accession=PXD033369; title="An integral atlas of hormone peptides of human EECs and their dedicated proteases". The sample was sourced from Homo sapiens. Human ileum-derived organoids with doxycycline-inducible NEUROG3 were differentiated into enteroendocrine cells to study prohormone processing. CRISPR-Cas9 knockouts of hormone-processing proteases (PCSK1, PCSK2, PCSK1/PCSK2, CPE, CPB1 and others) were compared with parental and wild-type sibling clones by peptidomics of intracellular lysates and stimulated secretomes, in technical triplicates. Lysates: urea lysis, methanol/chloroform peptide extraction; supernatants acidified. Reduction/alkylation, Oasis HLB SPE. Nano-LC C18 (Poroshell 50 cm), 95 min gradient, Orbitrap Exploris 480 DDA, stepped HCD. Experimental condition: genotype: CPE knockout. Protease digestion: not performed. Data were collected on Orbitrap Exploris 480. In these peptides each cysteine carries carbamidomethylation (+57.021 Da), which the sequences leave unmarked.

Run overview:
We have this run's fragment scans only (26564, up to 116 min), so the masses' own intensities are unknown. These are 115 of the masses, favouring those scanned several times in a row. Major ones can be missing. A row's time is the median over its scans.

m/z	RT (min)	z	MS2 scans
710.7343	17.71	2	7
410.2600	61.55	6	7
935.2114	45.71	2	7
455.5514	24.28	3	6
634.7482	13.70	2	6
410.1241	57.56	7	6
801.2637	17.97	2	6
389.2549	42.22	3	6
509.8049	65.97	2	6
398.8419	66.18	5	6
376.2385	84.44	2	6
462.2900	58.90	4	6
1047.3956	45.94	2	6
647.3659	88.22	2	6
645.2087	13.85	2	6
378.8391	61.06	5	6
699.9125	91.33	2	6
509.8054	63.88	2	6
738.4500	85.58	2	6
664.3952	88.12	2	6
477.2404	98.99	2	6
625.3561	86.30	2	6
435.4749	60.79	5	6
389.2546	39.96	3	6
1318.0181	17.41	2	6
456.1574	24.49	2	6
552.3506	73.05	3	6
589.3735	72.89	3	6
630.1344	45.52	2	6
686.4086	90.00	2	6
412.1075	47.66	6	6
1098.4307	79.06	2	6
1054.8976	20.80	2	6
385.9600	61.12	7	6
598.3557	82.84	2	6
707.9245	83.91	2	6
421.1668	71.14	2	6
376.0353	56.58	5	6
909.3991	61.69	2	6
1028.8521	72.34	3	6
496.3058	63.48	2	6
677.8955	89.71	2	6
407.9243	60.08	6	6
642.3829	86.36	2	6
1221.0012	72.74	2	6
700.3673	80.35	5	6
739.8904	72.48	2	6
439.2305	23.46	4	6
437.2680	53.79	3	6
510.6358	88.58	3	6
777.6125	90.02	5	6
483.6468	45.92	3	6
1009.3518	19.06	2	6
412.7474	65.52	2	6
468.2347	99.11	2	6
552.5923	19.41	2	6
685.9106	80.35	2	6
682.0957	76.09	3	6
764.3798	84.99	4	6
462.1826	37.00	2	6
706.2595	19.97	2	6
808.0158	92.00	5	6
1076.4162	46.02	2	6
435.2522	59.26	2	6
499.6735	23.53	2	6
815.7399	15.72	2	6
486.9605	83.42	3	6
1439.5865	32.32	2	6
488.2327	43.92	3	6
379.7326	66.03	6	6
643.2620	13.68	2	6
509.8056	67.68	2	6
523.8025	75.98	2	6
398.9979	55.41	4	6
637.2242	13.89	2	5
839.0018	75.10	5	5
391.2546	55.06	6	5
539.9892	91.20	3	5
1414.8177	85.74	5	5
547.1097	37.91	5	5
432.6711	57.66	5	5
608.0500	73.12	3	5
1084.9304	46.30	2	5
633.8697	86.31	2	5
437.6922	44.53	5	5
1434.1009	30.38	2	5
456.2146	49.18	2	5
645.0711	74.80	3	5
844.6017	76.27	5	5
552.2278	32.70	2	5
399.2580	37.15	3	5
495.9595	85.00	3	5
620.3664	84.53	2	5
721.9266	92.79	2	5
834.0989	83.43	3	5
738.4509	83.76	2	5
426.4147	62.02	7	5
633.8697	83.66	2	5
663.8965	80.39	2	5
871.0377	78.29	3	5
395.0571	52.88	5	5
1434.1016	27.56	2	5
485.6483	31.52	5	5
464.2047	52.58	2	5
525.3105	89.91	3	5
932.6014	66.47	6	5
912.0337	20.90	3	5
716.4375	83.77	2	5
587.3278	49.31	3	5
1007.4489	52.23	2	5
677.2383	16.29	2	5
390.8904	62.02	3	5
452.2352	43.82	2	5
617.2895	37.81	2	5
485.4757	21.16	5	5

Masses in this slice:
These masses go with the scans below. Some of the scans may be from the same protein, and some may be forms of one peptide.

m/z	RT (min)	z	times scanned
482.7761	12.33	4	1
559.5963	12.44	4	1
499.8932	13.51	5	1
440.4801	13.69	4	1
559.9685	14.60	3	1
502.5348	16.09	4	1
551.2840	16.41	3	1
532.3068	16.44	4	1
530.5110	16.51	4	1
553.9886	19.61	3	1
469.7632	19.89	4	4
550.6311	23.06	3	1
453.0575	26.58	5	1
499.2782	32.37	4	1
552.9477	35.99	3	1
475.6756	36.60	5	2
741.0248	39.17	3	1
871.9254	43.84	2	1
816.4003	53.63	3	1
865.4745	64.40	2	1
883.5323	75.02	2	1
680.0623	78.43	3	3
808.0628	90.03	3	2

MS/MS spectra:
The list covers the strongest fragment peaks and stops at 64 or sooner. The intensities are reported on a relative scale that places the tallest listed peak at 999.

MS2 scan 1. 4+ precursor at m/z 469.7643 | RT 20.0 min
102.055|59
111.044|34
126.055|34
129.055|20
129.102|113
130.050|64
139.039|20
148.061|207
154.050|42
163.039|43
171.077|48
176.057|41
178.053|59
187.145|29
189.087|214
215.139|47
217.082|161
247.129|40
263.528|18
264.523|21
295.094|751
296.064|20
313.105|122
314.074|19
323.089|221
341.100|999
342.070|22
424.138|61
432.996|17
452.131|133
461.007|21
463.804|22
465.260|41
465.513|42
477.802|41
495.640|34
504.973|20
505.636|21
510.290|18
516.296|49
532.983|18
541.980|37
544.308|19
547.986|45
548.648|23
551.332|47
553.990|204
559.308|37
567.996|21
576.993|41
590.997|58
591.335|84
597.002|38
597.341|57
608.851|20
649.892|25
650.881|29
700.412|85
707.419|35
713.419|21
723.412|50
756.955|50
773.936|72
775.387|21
Possible identities:
1. SEITTKDLKEKKEVVE, 99%
Interpreted peaks: 102.055 imm. E, 130.050 y1-H2O+, 148.061 y1+, 189.087 a2+, 217.082 b2+, 247.129 y2+, 465.260 precursor-H2O++++, 465.513 precursor-NH3++++, 516.296 y13+++, 551.332 y9++, 553.990 y14+++, 576.993 b15+++, 597.002 y15+++, 597.341 y15+++ isotope, 608.851 y10++, 713.419 y6-H2O+, 723.412 y12++, 773.936 y13++, 775.387 b7+

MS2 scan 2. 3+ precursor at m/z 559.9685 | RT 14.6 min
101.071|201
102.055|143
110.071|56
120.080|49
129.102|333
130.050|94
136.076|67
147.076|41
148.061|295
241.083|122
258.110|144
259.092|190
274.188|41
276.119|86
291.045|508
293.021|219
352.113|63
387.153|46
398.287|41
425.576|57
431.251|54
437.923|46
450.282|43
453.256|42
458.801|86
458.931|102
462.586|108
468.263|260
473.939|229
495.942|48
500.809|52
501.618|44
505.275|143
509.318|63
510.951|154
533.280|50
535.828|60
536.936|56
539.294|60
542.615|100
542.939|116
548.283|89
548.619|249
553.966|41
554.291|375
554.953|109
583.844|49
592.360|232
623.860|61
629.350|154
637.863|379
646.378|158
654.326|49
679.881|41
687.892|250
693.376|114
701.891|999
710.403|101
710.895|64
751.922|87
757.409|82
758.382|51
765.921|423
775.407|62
Possible identities:
1. KLRPPPARTPCQQE, 99%
Interpreted peaks: 101.071 imm. Q, 102.055 imm. E, 130.050 y1-H2O+, 148.061 y1+, 258.110 y2-H2O+, 259.092 y2-NH3+, 276.119 y2+, 387.153 y3-NH3+, 398.287 b3+, 450.282 b8-NH3++, 458.801 b8++, 500.809 b9-NH3++, 509.318 b9++, 553.966 precursor-H2O+++, 554.291 precursor-NH3+++, 629.350 b11-NH3++, 637.863 b11++, 693.376 b12-NH3++, 701.891 b12++, 757.409 b13-NH3++, 765.921 b13++, 775.407 y13++

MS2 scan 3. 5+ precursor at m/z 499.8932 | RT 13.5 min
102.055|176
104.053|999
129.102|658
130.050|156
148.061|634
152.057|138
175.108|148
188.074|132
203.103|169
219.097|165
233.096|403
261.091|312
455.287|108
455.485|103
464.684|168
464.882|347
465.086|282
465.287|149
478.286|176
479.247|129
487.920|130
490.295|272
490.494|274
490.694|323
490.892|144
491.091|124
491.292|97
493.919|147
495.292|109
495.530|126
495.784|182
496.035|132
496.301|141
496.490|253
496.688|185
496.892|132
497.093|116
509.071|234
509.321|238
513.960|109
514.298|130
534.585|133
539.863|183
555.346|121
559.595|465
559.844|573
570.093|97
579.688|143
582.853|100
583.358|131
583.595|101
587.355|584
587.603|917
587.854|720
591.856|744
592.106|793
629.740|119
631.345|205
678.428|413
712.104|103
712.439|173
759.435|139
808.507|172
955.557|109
Possible identities:
1. METTPAKGKKAAKVVPVKAKNVAE, 90%
Interpreted peaks: 102.055 imm. E, 104.053 imm. M, 130.050 y1-H2O+, 148.061 y1+, 219.097 y2+, 233.096 a2+, 261.091 b2+, 478.286 y9++, 496.301 precursor-H2O^5, 496.490 precursor-NH3^5, 496.688 precursor-NH3^5 isotope, 496.892 precursor-NH3^5 2nd isotope, 497.093 precursor-NH3^5 3rd isotope, 514.298 b15+++, 579.688 y17+++, 631.345 y6+, 678.428 y20+++, 712.104 y21+++, 712.439 y14++, 759.435 y7+, 955.557 y9+

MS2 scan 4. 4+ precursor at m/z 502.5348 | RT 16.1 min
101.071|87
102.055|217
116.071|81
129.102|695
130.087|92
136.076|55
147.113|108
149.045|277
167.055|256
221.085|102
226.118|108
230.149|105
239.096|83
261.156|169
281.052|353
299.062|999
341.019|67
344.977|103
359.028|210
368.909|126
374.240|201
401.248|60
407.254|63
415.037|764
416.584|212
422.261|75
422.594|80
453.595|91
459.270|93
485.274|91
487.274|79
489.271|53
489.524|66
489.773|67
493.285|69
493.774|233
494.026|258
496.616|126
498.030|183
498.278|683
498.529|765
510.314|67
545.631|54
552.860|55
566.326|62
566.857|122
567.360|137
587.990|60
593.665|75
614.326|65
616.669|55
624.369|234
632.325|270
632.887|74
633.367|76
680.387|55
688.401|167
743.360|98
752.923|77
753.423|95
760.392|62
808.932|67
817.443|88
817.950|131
Possible identities:
1. TKKIKEKYIDQEELNK, 99%
Interpreted peaks: 101.071 imm. Q, 102.055 imm. E, 129.102 y1-H2O+, 130.087 y1-NH3+, 136.076 imm. Y, 147.113 y1+, 230.149 b2+, 261.156 y2+, 374.240 y3+, 416.584 b10+++, 459.270 b11+++, 485.274 y4-H2O+, 498.030 precursor-H2O++++, 498.278 precursor-NH3++++, 498.529 precursor-NH3++++ isotope, 510.314 b8++, 566.857 b9++, 567.360 b9++ isotope, 624.369 b10++, 632.325 y5+, 688.401 b11++, 743.360 y6-NH3+, 752.923 b12++, 753.423 b12++ isotope, 760.392 y6+, 808.932 b13-NH3++, 817.443 b13++, 817.950 b13++ isotope

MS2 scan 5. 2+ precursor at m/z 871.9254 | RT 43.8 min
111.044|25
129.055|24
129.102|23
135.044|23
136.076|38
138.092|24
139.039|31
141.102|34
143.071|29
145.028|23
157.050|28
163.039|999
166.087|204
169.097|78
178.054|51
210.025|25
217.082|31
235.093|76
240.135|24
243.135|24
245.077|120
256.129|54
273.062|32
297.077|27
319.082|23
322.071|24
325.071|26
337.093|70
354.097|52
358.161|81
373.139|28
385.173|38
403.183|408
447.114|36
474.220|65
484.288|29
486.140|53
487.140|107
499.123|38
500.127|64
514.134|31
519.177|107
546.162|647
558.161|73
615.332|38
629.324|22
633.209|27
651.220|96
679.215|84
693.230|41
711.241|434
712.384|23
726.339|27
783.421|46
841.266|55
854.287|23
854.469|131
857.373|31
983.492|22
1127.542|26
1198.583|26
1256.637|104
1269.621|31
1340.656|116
Possible identities:
1. DEIEPAAMKAAAAAPASE, 90%
Interpreted peaks: 217.082 a2+, 235.093 y2+, 240.135 internal PAA, 245.077 b2+, 256.129 internal PAS, 358.161 b3+, 385.173 y4-H2O+, 403.183 y4+, 474.220 y5+, 726.339 b7+, 857.373 b8+, 1127.542 b11+, 1198.583 b12+, 1256.637 y14+, 1269.621 b13+, 1340.656 b14+

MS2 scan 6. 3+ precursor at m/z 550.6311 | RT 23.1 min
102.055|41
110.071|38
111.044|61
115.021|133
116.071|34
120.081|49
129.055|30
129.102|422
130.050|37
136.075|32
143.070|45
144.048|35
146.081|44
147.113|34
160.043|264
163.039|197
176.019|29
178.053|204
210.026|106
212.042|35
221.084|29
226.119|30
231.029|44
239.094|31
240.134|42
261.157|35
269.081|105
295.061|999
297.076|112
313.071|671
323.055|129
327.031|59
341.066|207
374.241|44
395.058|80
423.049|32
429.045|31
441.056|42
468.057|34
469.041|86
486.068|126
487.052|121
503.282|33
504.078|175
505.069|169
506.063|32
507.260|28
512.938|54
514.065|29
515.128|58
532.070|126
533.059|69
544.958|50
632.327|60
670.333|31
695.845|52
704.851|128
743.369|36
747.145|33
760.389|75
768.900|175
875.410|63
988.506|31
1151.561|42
Compared with scan 4, the neutral mass is about 357.24 Da lighter. Shared peaks include that scan's y1+, y2+, y3+, y5+ and y6+.
Possible identities:
1. IKEKYIDQEELNK, 90%
Interpreted peaks: 102.055 imm. E, 129.102 y1-H2O+, 136.075 imm. Y, 147.113 y1+, 261.157 y2+, 374.241 y3+, 503.282 y4+, 512.938 y12+++, 544.958 precursor-NH3+++, 632.327 y5+, 695.845 y11-H2O++, 704.851 y11++, 743.369 y6-NH3+, 760.389 y6+, 768.900 y12++, 875.410 y7+, 988.506 y8+, 1151.561 y9+

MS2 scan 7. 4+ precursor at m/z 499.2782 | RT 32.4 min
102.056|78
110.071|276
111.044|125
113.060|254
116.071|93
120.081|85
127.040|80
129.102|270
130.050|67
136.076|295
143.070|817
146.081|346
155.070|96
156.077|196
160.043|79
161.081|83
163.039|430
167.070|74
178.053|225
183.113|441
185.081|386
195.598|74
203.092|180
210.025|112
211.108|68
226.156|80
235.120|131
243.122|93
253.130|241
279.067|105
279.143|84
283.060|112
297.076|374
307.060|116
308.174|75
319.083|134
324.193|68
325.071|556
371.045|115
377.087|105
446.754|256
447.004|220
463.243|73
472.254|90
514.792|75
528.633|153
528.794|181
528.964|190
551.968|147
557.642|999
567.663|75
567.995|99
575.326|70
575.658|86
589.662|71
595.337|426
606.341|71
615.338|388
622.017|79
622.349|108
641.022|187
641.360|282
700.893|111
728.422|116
Possible identities:
1. (-17.03)-QVLSTRNENKLLPKHPH, 99%
Interpreted peaks: 102.056 imm. E, 110.071 imm. H, 156.077 y1+, 183.113 a2+, 195.598 y3++, 211.108 b2+, 235.120 y2-H2O+, 253.130 y2+, 308.174 y5++, 324.193 b3+, 446.754 y15++++, 447.004 y15++++ isotope, 528.633 y13+++, 528.964 y13+++ isotope, 557.642 y14+++, 595.337 y15+++, 615.338 y5+, 728.422 y6+

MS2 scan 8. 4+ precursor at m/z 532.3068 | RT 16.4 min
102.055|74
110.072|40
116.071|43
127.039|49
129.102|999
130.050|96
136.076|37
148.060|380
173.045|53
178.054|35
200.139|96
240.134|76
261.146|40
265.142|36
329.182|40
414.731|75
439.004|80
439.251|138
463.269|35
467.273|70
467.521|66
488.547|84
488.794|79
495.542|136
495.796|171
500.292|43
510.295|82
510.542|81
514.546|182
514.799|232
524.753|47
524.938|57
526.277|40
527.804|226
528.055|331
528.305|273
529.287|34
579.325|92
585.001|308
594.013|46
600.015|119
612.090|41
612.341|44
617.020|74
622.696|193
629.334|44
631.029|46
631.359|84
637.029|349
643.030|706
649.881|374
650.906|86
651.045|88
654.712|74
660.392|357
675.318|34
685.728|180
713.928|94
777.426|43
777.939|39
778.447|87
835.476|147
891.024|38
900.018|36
Possible identities:
1. AKEKNEKGALKRRAGDLLE, 99%
Interpreted peaks: 102.055 imm. E, 130.050 y1-H2O+, 148.060 y1+, 200.139 b2+, 261.146 y2+, 329.182 b3+, 414.731 b7++, 514.546 y18++++, 514.799 y18++++ isotope, 527.804 precursor-H2O++++, 528.055 precursor-NH3++++, 528.305 precursor-NH3++++ isotope, 585.001 b16+++, 600.015 y16+++, 622.696 b17+++, 643.030 y17+++, 649.881 y12++, 660.392 b18+++, 685.728 y18+++, 713.928 y13++, 778.447 y14++, 835.476 y15++

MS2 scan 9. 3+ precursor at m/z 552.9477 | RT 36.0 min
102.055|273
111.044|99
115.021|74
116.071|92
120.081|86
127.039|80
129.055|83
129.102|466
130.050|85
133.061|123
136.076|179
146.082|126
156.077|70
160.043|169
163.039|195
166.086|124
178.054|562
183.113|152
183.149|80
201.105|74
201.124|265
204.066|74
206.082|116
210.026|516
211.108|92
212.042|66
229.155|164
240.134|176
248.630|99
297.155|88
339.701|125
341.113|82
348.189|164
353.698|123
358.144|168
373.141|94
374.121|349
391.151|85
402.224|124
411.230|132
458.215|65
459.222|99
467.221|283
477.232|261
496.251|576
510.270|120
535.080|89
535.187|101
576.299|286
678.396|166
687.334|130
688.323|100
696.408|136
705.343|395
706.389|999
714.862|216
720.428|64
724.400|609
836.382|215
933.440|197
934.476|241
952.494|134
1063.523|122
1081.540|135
Possible identities:
1. EVERPLPMEVEKNS, 99%
Interpreted peaks: 102.055 a1+, 166.086 y3-NH3++, 201.124 a2+, 211.108 b2-H2O+, 248.630 b4-H2O++, 297.155 b5-H2O++, 348.189 y3+, 353.698 b6-H2O++, 358.144 internal PME, 402.224 b7-H2O++, 411.230 b7++, 458.215 y8-H2O++, 459.222 y4-H2O+, 467.221 y8++, 477.232 y4+, 496.251 b4-H2O+, 576.299 y5+, 687.334 y6-H2O+, 688.323 y6-NH3+, 696.408 a6+, 705.343 y6+, 706.389 b6-H2O+, 714.862 y12++, 724.400 b6+, 836.382 y7+, 933.440 y8+, 934.476 b8-H2O+, 952.494 b8+, 1063.523 b9-H2O+, 1081.540 b9+

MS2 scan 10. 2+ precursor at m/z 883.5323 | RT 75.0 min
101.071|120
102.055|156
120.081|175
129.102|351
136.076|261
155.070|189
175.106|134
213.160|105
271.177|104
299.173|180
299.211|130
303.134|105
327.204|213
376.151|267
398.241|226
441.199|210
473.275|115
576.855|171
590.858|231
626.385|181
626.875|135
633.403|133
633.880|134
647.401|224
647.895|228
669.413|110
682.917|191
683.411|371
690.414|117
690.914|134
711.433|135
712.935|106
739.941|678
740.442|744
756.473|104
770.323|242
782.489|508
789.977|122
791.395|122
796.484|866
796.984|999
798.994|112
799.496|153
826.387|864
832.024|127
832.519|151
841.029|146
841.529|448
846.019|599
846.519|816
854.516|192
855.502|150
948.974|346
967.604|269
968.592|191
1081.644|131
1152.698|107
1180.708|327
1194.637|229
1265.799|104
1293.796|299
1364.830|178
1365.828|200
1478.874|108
Possible identities:
1. LLDRKEVLGGVIAGGLVG, 99%
Interpreted peaks: 102.055 imm. E, 175.106 y2+, 299.173 internal IAGG, 327.204 y4-H2O+, 473.275 y6+, 590.858 b11++, 647.401 b12++, 682.917 b13++, 711.433 b14++, 712.935 y15++, 739.941 b15++, 740.442 b15++ isotope, 796.484 b16++, 796.984 b16++ isotope, 846.019 b17++, 846.519 b17++ isotope, 854.516 b7+, 967.604 b8+, 1081.644 b10+, 1180.708 b11+, 1265.799 a12+, 1293.796 b12+, 1364.830 b13+, 1365.828 b13+ isotope, 1478.874 b15+

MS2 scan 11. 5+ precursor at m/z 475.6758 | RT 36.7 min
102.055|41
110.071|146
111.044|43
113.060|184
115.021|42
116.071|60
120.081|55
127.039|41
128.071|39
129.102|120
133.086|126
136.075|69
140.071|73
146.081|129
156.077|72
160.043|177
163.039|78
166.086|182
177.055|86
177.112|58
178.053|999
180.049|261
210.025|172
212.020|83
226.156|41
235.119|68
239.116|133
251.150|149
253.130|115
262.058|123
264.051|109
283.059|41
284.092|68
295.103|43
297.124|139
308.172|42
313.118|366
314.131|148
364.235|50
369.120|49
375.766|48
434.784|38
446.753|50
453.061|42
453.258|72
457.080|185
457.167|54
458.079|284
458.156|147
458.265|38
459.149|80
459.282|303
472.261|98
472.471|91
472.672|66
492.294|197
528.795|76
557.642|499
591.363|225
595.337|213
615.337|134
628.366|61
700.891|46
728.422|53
Compared with scan 7, the neutral mass is about 380.26 Da heavier. Shared peaks include that scan's y1+, y2+, y5+, y5++, y6+, y14+++ and y15+++. Shifted by that mass: that scan's b2+ to 591.363 (b5+ here).
Possible identities:
1. LHLQVLSTRNENKLLPKHPH, 90%
Interpreted peaks: 102.055 imm. E, 110.071 imm. H, 156.077 y1+, 235.119 y2-H2O+, 251.150 b2+, 253.130 y2+, 308.172 y5++, 364.235 b3+, 453.061 y19^5, 453.258 y19^5 isotope, 492.294 b4+, 557.642 y14+++, 591.363 b5+, 595.337 y15+++, 615.337 y5+, 628.366 y16+++, 728.422 y6+

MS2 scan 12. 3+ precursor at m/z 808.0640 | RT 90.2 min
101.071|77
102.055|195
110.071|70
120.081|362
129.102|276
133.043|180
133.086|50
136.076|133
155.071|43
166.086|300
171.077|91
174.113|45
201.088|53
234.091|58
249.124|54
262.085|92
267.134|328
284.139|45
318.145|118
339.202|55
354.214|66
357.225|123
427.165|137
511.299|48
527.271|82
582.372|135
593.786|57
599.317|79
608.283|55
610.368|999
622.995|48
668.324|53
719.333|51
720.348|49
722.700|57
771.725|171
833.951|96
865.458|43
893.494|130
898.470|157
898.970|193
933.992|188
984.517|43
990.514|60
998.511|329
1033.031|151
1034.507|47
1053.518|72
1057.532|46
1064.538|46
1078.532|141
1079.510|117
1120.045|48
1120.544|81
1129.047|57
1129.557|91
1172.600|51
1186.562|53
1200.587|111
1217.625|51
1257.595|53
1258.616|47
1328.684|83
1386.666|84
Possible identities:
1. SRIPGVPWCFKPLQEAECTF, 99%
Interpreted peaks: 101.071 imm. Q, 102.055 imm. E, 120.081 imm. F, 133.043 imm. C(cam), 166.086 y1+, 201.088 internal EA, 234.091 internal CT-CO, 249.124 y2-H2O+, 262.085 internal CT, 267.134 y2+, 284.139 internal PW, 339.202 internal PLQ, 354.214 b7++, 357.225 b3+, 427.165 y3+, 511.299 b5+, 527.271 b9++, 582.372 a6+, 610.368 b6+, 668.324 internal PLQEAE, 719.333 internal PWCFK, 833.951 b14++, 893.494 b8+, 898.470 b15++, 898.970 b15++ isotope, 933.992 b16++, 998.511 b17++, 1078.532 b18++, 1120.045 b19-H2O++, 1120.544 b19-NH3++, 1129.047 b19++, 1129.557 b19++ isotope, 1328.684 b11+

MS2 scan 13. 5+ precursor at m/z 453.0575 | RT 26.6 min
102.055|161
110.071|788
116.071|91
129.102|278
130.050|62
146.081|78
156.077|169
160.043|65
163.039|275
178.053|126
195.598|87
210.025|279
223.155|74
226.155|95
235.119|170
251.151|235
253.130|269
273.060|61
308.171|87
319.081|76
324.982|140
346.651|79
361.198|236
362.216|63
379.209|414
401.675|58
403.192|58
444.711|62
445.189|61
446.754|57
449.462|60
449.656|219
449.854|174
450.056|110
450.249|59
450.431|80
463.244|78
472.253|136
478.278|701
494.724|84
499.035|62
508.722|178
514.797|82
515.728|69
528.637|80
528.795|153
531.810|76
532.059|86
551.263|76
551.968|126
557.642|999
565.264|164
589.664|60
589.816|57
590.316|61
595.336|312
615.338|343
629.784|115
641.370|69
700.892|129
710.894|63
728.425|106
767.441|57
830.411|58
Against scan 11, the neutral mass is about 113.09 Da lighter. Shared peaks include that scan's y1+, y2+, y5+, y5++, y6+, y14+++ and y15+++. Moved by the same mass: that scan's b3+ to 251.151 (b2+ here), b4+ to 379.209 (b3+ here), b5+ to 478.278 (b4+ here).
Possible identities:
1. HLQVLSTRNENKLLPKHPH, 99%
Interpreted peaks: 102.055 imm. E, 110.071 imm. H, 156.077 y1+, 195.598 y3++, 223.155 a2+, 226.155 internal PK, 235.119 y2-H2O+, 251.151 b2+, 253.130 y2+, 308.171 y5++, 361.198 b3-H2O+, 379.209 b3+, 449.462 precursor-H2O^5, 449.656 precursor-NH3^5, 449.854 precursor-NH3^5 isotope, 450.056 precursor-NH3^5 2nd isotope, 478.278 b4+, 528.637 y13+++, 557.642 y14+++, 589.816 b10++, 590.316 b10++ isotope, 595.336 y15+++, 615.338 y5+, 710.894 b12++, 728.425 y6+

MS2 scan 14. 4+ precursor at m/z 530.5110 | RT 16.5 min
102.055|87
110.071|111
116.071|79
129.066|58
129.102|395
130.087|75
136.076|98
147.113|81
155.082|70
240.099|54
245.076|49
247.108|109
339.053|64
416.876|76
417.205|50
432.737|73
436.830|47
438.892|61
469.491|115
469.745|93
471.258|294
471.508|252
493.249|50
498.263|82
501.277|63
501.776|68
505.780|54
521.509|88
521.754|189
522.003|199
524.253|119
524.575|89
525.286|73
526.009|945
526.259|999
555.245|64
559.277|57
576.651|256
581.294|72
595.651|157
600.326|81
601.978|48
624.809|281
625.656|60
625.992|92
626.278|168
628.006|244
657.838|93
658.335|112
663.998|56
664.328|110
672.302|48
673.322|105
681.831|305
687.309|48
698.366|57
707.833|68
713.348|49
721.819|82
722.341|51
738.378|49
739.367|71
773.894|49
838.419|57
Possible identities:
1. EDAKEALNSCNKREIEGR, 99%
Interpreted peaks: 102.055 a1+, 245.076 b2+, 416.876 y10+++, 469.491 y16++++, 469.745 y16++++ isotope, 501.277 y8++, 501.776 y8++ isotope, 526.009 precursor-H2O++++, 526.259 precursor-NH3++++, 555.245 b5-H2O+, 559.277 y14+++, 581.294 y9++, 601.978 y15+++, 624.809 y10++, 625.656 y16+++, 625.992 y16+++ isotope, 626.278 b6-H2O+, 663.998 y17+++, 664.328 y17+++ isotope, 672.302 b12-NH3++, 673.322 y11-NH3++, 681.831 y11++, 738.378 y12++, 739.367 b7-H2O+, 773.894 y13++, 838.419 y14++

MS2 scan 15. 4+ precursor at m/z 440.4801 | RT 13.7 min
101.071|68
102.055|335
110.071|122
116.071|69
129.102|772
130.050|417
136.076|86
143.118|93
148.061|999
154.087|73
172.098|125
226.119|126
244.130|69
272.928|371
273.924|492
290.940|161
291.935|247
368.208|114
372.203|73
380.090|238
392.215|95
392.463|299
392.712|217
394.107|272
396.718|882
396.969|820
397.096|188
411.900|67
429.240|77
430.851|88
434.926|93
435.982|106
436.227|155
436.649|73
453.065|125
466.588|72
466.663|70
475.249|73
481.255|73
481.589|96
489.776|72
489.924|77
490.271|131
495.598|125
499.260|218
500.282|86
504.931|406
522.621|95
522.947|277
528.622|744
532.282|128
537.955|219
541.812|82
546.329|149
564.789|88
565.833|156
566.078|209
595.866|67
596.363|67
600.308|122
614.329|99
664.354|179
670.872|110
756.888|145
Possible identities:
1. DKLEKERNDAKNAVE, 98%
Interpreted peaks: 102.055 imm. E, 130.050 y1-H2O+, 148.061 y1+, 226.119 b2-H2O+, 244.130 b2+, 372.203 b6++, 435.982 precursor-H2O++++, 436.227 precursor-NH3++++, 481.255 b12+++, 481.589 b12+++ isotope, 504.931 b13+++, 537.955 b14+++, 564.789 b9++, 600.308 b10++, 664.354 b11++, 756.888 b13++

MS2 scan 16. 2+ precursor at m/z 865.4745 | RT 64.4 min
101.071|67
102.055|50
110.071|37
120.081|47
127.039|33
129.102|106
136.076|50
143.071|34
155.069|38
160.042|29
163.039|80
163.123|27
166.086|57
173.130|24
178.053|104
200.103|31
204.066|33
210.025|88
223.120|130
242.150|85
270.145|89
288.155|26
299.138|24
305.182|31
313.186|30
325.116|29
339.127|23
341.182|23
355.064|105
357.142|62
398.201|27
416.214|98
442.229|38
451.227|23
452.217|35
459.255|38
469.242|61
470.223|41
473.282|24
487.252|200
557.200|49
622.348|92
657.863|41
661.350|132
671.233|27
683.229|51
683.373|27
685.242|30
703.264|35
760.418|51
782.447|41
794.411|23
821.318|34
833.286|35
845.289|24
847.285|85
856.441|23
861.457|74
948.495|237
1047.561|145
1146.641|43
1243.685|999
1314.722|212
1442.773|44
Possible identities:
1. SSLQAPVVSTVGMQRLG, 90%
Interpreted peaks: 101.071 imm. Q, 200.103 internal QA, 242.150 internal LQ, 270.145 b3-H2O+, 288.155 b3+, 313.186 internal LQA, 398.201 b4-H2O+, 416.214 b4+, 459.255 a5+, 469.242 b5-H2O+, 470.223 b5-NH3+, 473.282 y4+, 487.252 b5+, 622.348 y12++, 657.863 y13++, 661.350 y6+, 683.373 b7+, 760.418 y7+, 782.447 b8+, 861.457 y8+, 948.495 y9+, 1047.561 y10+, 1146.641 y11+, 1243.685 y12+, 1314.722 y13+, 1442.773 y14+

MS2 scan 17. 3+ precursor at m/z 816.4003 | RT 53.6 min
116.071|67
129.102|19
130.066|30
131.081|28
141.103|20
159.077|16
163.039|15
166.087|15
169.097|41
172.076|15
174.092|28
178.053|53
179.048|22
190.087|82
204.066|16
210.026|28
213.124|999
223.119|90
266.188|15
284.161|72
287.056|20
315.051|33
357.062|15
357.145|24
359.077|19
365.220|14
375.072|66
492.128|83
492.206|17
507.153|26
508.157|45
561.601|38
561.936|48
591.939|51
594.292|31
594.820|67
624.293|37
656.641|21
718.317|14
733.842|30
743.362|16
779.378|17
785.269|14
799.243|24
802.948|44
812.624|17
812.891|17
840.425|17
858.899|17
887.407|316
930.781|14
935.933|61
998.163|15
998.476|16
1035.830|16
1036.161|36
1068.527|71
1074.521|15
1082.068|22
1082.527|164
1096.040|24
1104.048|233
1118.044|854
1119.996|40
Possible identities:
1. FRCPPCTPERLAACGPPPVAPP, 90%
Interpreted peaks: 116.071 y1+, 141.103 internal AP-CO, 169.097 internal AP, 213.124 y2+, 284.161 y3+, 365.220 y4-H2O+, 743.362 b12++, 858.899 b14++, 887.407 b15++, 935.933 b16++, 1082.527 b19++, 1118.044 b20++

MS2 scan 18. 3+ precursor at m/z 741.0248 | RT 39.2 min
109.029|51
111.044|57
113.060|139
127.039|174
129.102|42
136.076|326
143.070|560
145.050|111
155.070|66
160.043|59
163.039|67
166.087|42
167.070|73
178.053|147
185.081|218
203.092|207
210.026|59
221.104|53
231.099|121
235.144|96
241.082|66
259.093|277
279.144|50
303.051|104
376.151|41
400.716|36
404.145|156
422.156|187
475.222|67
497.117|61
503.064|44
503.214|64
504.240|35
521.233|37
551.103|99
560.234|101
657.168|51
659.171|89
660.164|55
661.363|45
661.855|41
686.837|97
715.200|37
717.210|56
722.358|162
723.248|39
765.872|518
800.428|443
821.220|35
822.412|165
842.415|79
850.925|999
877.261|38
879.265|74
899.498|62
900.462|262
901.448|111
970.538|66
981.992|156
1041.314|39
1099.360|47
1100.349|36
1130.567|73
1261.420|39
Possible identities:
1. EEYVGLSANQCAVPAKDRVD, 99%
Interpreted peaks: 136.076 imm. Y, 231.099 a2+, 241.082 b2-H2O+, 259.093 b2+, 400.716 y7++, 404.145 b3-H2O+, 422.156 b3+, 503.214 b4-H2O+, 504.240 y4+, 560.234 b5-H2O+, 686.837 y12++, 722.358 y13++, 765.872 y14++, 800.428 y7+, 822.412 y15++, 842.415 y16-NH3++, 850.925 y16++, 899.498 y8+, 900.462 y17++, 970.538 y9+, 981.992 y18++, 1130.567 y10+

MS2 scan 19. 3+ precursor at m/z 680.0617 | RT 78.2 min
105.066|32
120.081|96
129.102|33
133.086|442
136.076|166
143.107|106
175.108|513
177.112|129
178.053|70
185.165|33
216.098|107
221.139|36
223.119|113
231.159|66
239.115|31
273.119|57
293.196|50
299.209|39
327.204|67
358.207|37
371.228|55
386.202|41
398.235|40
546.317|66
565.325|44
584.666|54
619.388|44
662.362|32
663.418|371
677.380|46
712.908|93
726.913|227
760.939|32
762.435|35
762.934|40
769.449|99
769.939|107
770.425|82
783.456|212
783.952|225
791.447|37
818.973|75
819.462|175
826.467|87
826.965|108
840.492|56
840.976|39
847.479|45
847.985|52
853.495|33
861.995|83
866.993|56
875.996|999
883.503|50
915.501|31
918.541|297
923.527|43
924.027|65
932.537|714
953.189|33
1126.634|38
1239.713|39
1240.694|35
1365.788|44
Compared with scan 10, this peptide measures about 272.11 Da heavier. Shared peaks include that scan's y2+. Shifted by that mass, divided by the ion's charge: scan 10's b7+ to 1126.634 (b10+ here), b8+ to 1239.713 (b11+ here), b11++ to 726.913 (b14++ here), b12++ to 783.456 (b15++ here), b13++ to 818.973 (b16++ here).
Possible identities:
1. SQGLLDRKEVLGGVIAGGLVG, 99%
Interpreted peaks: 175.108 y2+, 216.098 b2+, 273.119 b3+, 327.204 y4-H2O+, 358.207 a4+, 386.202 b4+, 677.380 b13++, 726.913 b14++, 770.425 b7+, 783.456 b15++, 783.952 b15++ isotope, 818.973 b16++, 847.479 b17++, 847.985 b17++ isotope, 866.993 b18-H2O++, 875.996 b18++, 923.527 b19-H2O++, 924.027 b19-NH3++, 932.537 b19++, 1126.634 b10+, 1239.713 b11+

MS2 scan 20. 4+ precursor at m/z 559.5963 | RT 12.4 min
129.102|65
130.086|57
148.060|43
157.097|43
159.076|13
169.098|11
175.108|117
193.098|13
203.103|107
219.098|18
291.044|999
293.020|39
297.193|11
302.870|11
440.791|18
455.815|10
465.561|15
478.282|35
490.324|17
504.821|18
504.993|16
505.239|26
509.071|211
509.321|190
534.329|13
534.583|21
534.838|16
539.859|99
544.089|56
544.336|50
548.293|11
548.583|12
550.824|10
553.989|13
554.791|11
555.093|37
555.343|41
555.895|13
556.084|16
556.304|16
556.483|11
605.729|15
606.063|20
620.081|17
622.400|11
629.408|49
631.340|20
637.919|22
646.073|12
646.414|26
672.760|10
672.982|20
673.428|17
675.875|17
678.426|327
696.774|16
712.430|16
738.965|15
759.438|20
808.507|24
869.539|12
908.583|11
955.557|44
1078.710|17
Compared with scan 3, the neutral mass is about 260.07 Da lighter. The peaks in common include that scan's y1+, y2+, y6+, y7+, y9+, y9++, y14++ and y20+++.
Possible identities:
1. TTPAKGKKAAKVVPVKAKNVAE, 90%
Interpreted peaks: 148.060 y1+, 175.108 a2+, 203.103 b2+, 219.098 y2+, 297.193 internal PAK, 478.282 y9++, 509.071 y20++++, 509.321 y20++++ isotope, 534.329 y21++++, 534.583 y21++++ isotope, 534.838 y21++++ 2nd isotope, 555.093 precursor-H2O++++, 555.343 precursor-NH3++++, 556.304 b6+, 622.400 y18+++, 631.340 y6+, 646.073 y19+++, 678.426 y20+++, 696.774 b21+++, 712.430 y14++, 738.965 b15++, 759.438 y7+, 955.557 y9+

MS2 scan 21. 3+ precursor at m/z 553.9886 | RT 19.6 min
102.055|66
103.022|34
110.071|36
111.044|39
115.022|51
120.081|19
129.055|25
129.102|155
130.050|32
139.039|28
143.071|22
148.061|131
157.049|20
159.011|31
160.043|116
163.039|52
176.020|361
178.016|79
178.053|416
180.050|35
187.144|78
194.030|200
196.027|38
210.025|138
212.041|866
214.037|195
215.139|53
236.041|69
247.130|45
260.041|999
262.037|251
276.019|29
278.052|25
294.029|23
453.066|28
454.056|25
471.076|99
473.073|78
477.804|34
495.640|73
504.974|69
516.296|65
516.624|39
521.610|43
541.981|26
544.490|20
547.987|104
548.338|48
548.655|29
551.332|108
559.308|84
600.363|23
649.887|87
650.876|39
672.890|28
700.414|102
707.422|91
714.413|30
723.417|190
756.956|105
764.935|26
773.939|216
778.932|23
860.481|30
Compared with scan 1, the neutral mass is about 216.08 Da lighter. The peaks in common include that scan's y1+, y2+, y9++, y12++, y13++ and y13+++. Moved by the same mass: scan 1's b7+ to 559.308 (b5+ here).
Possible identities:
1. ITTKDLKEKKEVVE, 99%
Interpreted peaks: 102.055 imm. E, 130.050 y1-H2O+, 148.061 y1+, 187.144 a2+, 215.139 b2+, 247.130 y2+, 516.296 y13+++, 547.987 precursor-H2O+++, 551.332 y9++, 559.308 b5+, 672.890 y11++, 707.422 b12++, 714.413 y6-NH3+, 723.417 y12++, 756.956 b13++, 764.935 y13-H2O++, 773.939 y13++, 860.481 y7+

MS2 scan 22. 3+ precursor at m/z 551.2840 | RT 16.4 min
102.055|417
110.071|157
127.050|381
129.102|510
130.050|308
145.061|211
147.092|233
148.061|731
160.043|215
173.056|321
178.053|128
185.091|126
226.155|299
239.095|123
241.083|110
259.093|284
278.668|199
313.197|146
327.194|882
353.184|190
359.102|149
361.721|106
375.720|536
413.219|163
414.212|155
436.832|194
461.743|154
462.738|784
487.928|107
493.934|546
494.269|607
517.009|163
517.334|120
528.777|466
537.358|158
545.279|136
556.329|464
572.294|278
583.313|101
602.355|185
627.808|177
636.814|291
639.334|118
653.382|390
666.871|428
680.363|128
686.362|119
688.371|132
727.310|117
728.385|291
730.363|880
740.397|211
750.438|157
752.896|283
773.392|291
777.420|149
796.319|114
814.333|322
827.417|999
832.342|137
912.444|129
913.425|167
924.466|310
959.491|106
Possible identities:
1. GDPKKMAPPPKEVEE, 90%
Interpreted peaks: 102.055 imm. E, 130.050 y1-H2O+, 145.061 a2+, 148.061 y1+, 173.056 b2+, 259.093 y2-H2O+, 413.219 b8++, 414.212 y7++, 461.743 b9++, 462.738 y8++, 493.934 y13+++, 494.269 y13+++ isotope, 545.279 precursor-H2O+++, 556.329 internal PKKMA, 583.313 internal PKEVE, 639.334 b6-H2O+, 653.382 internal PKKMAP, 680.363 internal PPKEVE, 688.371 b13++, 730.363 y6+, 740.397 y13++, 752.896 b14++, 827.417 y7+, 924.466 y8+

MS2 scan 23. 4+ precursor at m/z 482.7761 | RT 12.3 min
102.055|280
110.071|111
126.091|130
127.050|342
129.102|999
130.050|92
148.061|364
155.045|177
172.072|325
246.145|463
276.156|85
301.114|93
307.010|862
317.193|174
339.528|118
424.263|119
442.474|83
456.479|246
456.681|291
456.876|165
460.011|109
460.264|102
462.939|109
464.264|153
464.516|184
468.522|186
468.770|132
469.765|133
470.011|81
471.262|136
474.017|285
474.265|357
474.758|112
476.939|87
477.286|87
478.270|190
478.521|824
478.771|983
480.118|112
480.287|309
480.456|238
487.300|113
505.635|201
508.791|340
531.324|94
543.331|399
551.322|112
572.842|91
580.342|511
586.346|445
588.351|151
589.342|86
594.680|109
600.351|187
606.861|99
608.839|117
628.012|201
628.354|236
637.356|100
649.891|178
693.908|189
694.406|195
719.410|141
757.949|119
Possible identities:
1. GNEIKLEKPKGKDSKKE, 99%
Interpreted peaks: 102.055 imm. E, 130.050 y1-H2O+, 148.061 y1+, 155.045 b2-NH3+, 172.072 b2+, 246.145 y4++, 276.156 y2+, 301.114 b3+, 339.528 y9+++, 460.264 y8++, 462.939 y12+++, 468.522 y16++++, 468.770 y16++++ isotope, 474.265 y4-NH3+, 478.270 precursor-H2O++++, 478.521 precursor-NH3++++, 478.771 precursor-NH3++++ isotope, 505.635 y13+++, 508.791 y9++, 543.331 y14+++, 572.842 y10++, 586.346 y15+++, 589.342 b11-NH3++, 628.354 y11-H2O++, 637.356 y11++, 693.908 y12++, 694.406 y12++ isotope, 719.410 b13++, 757.949 y13++

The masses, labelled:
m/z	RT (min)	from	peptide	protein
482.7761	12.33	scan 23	GNEIKLEKPKGKDSKKE	NCL
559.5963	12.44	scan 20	TTPAKGKKAAKVVPVKAKNVAE	NCL
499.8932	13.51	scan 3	METTPAKGKKAAKVVPVKAKNVAE	NCL
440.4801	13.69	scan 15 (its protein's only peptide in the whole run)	DKLEKERNDAKNAVE	HSPA4L (or a close relative) (rests on one peptide)
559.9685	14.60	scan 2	KLRPPPARTPCQQE	IGFBP2
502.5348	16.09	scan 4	TKKIKEKYIDQEELNK	HSP90AB1 (or a close relative)
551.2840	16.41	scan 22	GDPKKMAPPPKEVEE	NCL
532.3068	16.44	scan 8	AKEKNEKGALKRRAGDLLE	HDGF
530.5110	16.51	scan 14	EDAKEALNSCNKREIEGR	NCL
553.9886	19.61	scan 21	ITTKDLKEKKEVVE	PTMA
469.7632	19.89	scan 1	SEITTKDLKEKKEVVE	PTMA
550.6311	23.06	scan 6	IKEKYIDQEELNK	HSP90AB1 (or a close relative)
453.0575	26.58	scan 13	HLQVLSTRNENKLLPKHPH	DSG2
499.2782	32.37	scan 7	(-17.03)-QVLSTRNENKLLPKHPH	DSG2
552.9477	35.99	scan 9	EVERPLPMEVEKNS	HDGF
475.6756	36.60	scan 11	LHLQVLSTRNENKLLPKHPH	DSG2
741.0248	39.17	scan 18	EEYVGLSANQCAVPAKDRVD	TFF3
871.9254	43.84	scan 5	DEIEPAAMKAAAAAPASE	NCL
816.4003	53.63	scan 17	FRCPPCTPERLAACGPPPVAPP	IGFBP2
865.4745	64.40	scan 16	SSLQAPVVSTVGMQRLG	KRT20 (or a close relative)
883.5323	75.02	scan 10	LLDRKEVLGGVIAGGLVG	SDC1
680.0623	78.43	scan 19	SQGLLDRKEVLGGVIAGGLVG	SDC1
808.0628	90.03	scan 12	SRIPGVPWCFKPLQEAECTF	TFF3

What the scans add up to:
- Scans 1 and 21: 2 peptides of Prothymosin alpha (PTMA, P06454). These scans cover residues 10-25 of its 111 residues.
- Scans 2 and 17: 2 peptides of Insulin-like growth factor-binding protein 2 (IGFBP2, P18065). These scans cover residues 40-61 and 217-230 of its 325 residues.
- Scans 3, 5, 14, 20, 22 and 23: 6 peptides of Nucleolin (NCL, P19338). These scans cover residues 12-26, 168-185, 211-234, 373-389 and 534-551 of its 710 residues.
- Scans 4 and 6: 2 peptides of Heat shock protein HSP 90-beta (HSP90AB1, P08238). These scans cover residues 269-284 of its 724 residues. Each could also come from a close relative.
- Scans 7, 11 and 13: 3 peptides of Desmoglein-2 (DSG2, Q14126). These scans cover residues 24-43 of its 1118 residues.
- Scans 8 and 9: 2 peptides of Hepatoma-derived growth factor (HDGF, P51858). These scans cover residues 145-163 and 186-199 of its 240 residues.
- Scans 10 and 19: 2 peptides of Syndecan-1 (SDC1, P18827). These scans cover residues 243-263 of its 310 residues.
- Scans 12 and 18: 2 peptides of Trefoil factor 3 (TFF3, Q07654). These scans cover residues 22-41 and 61-80 of its 80 residues.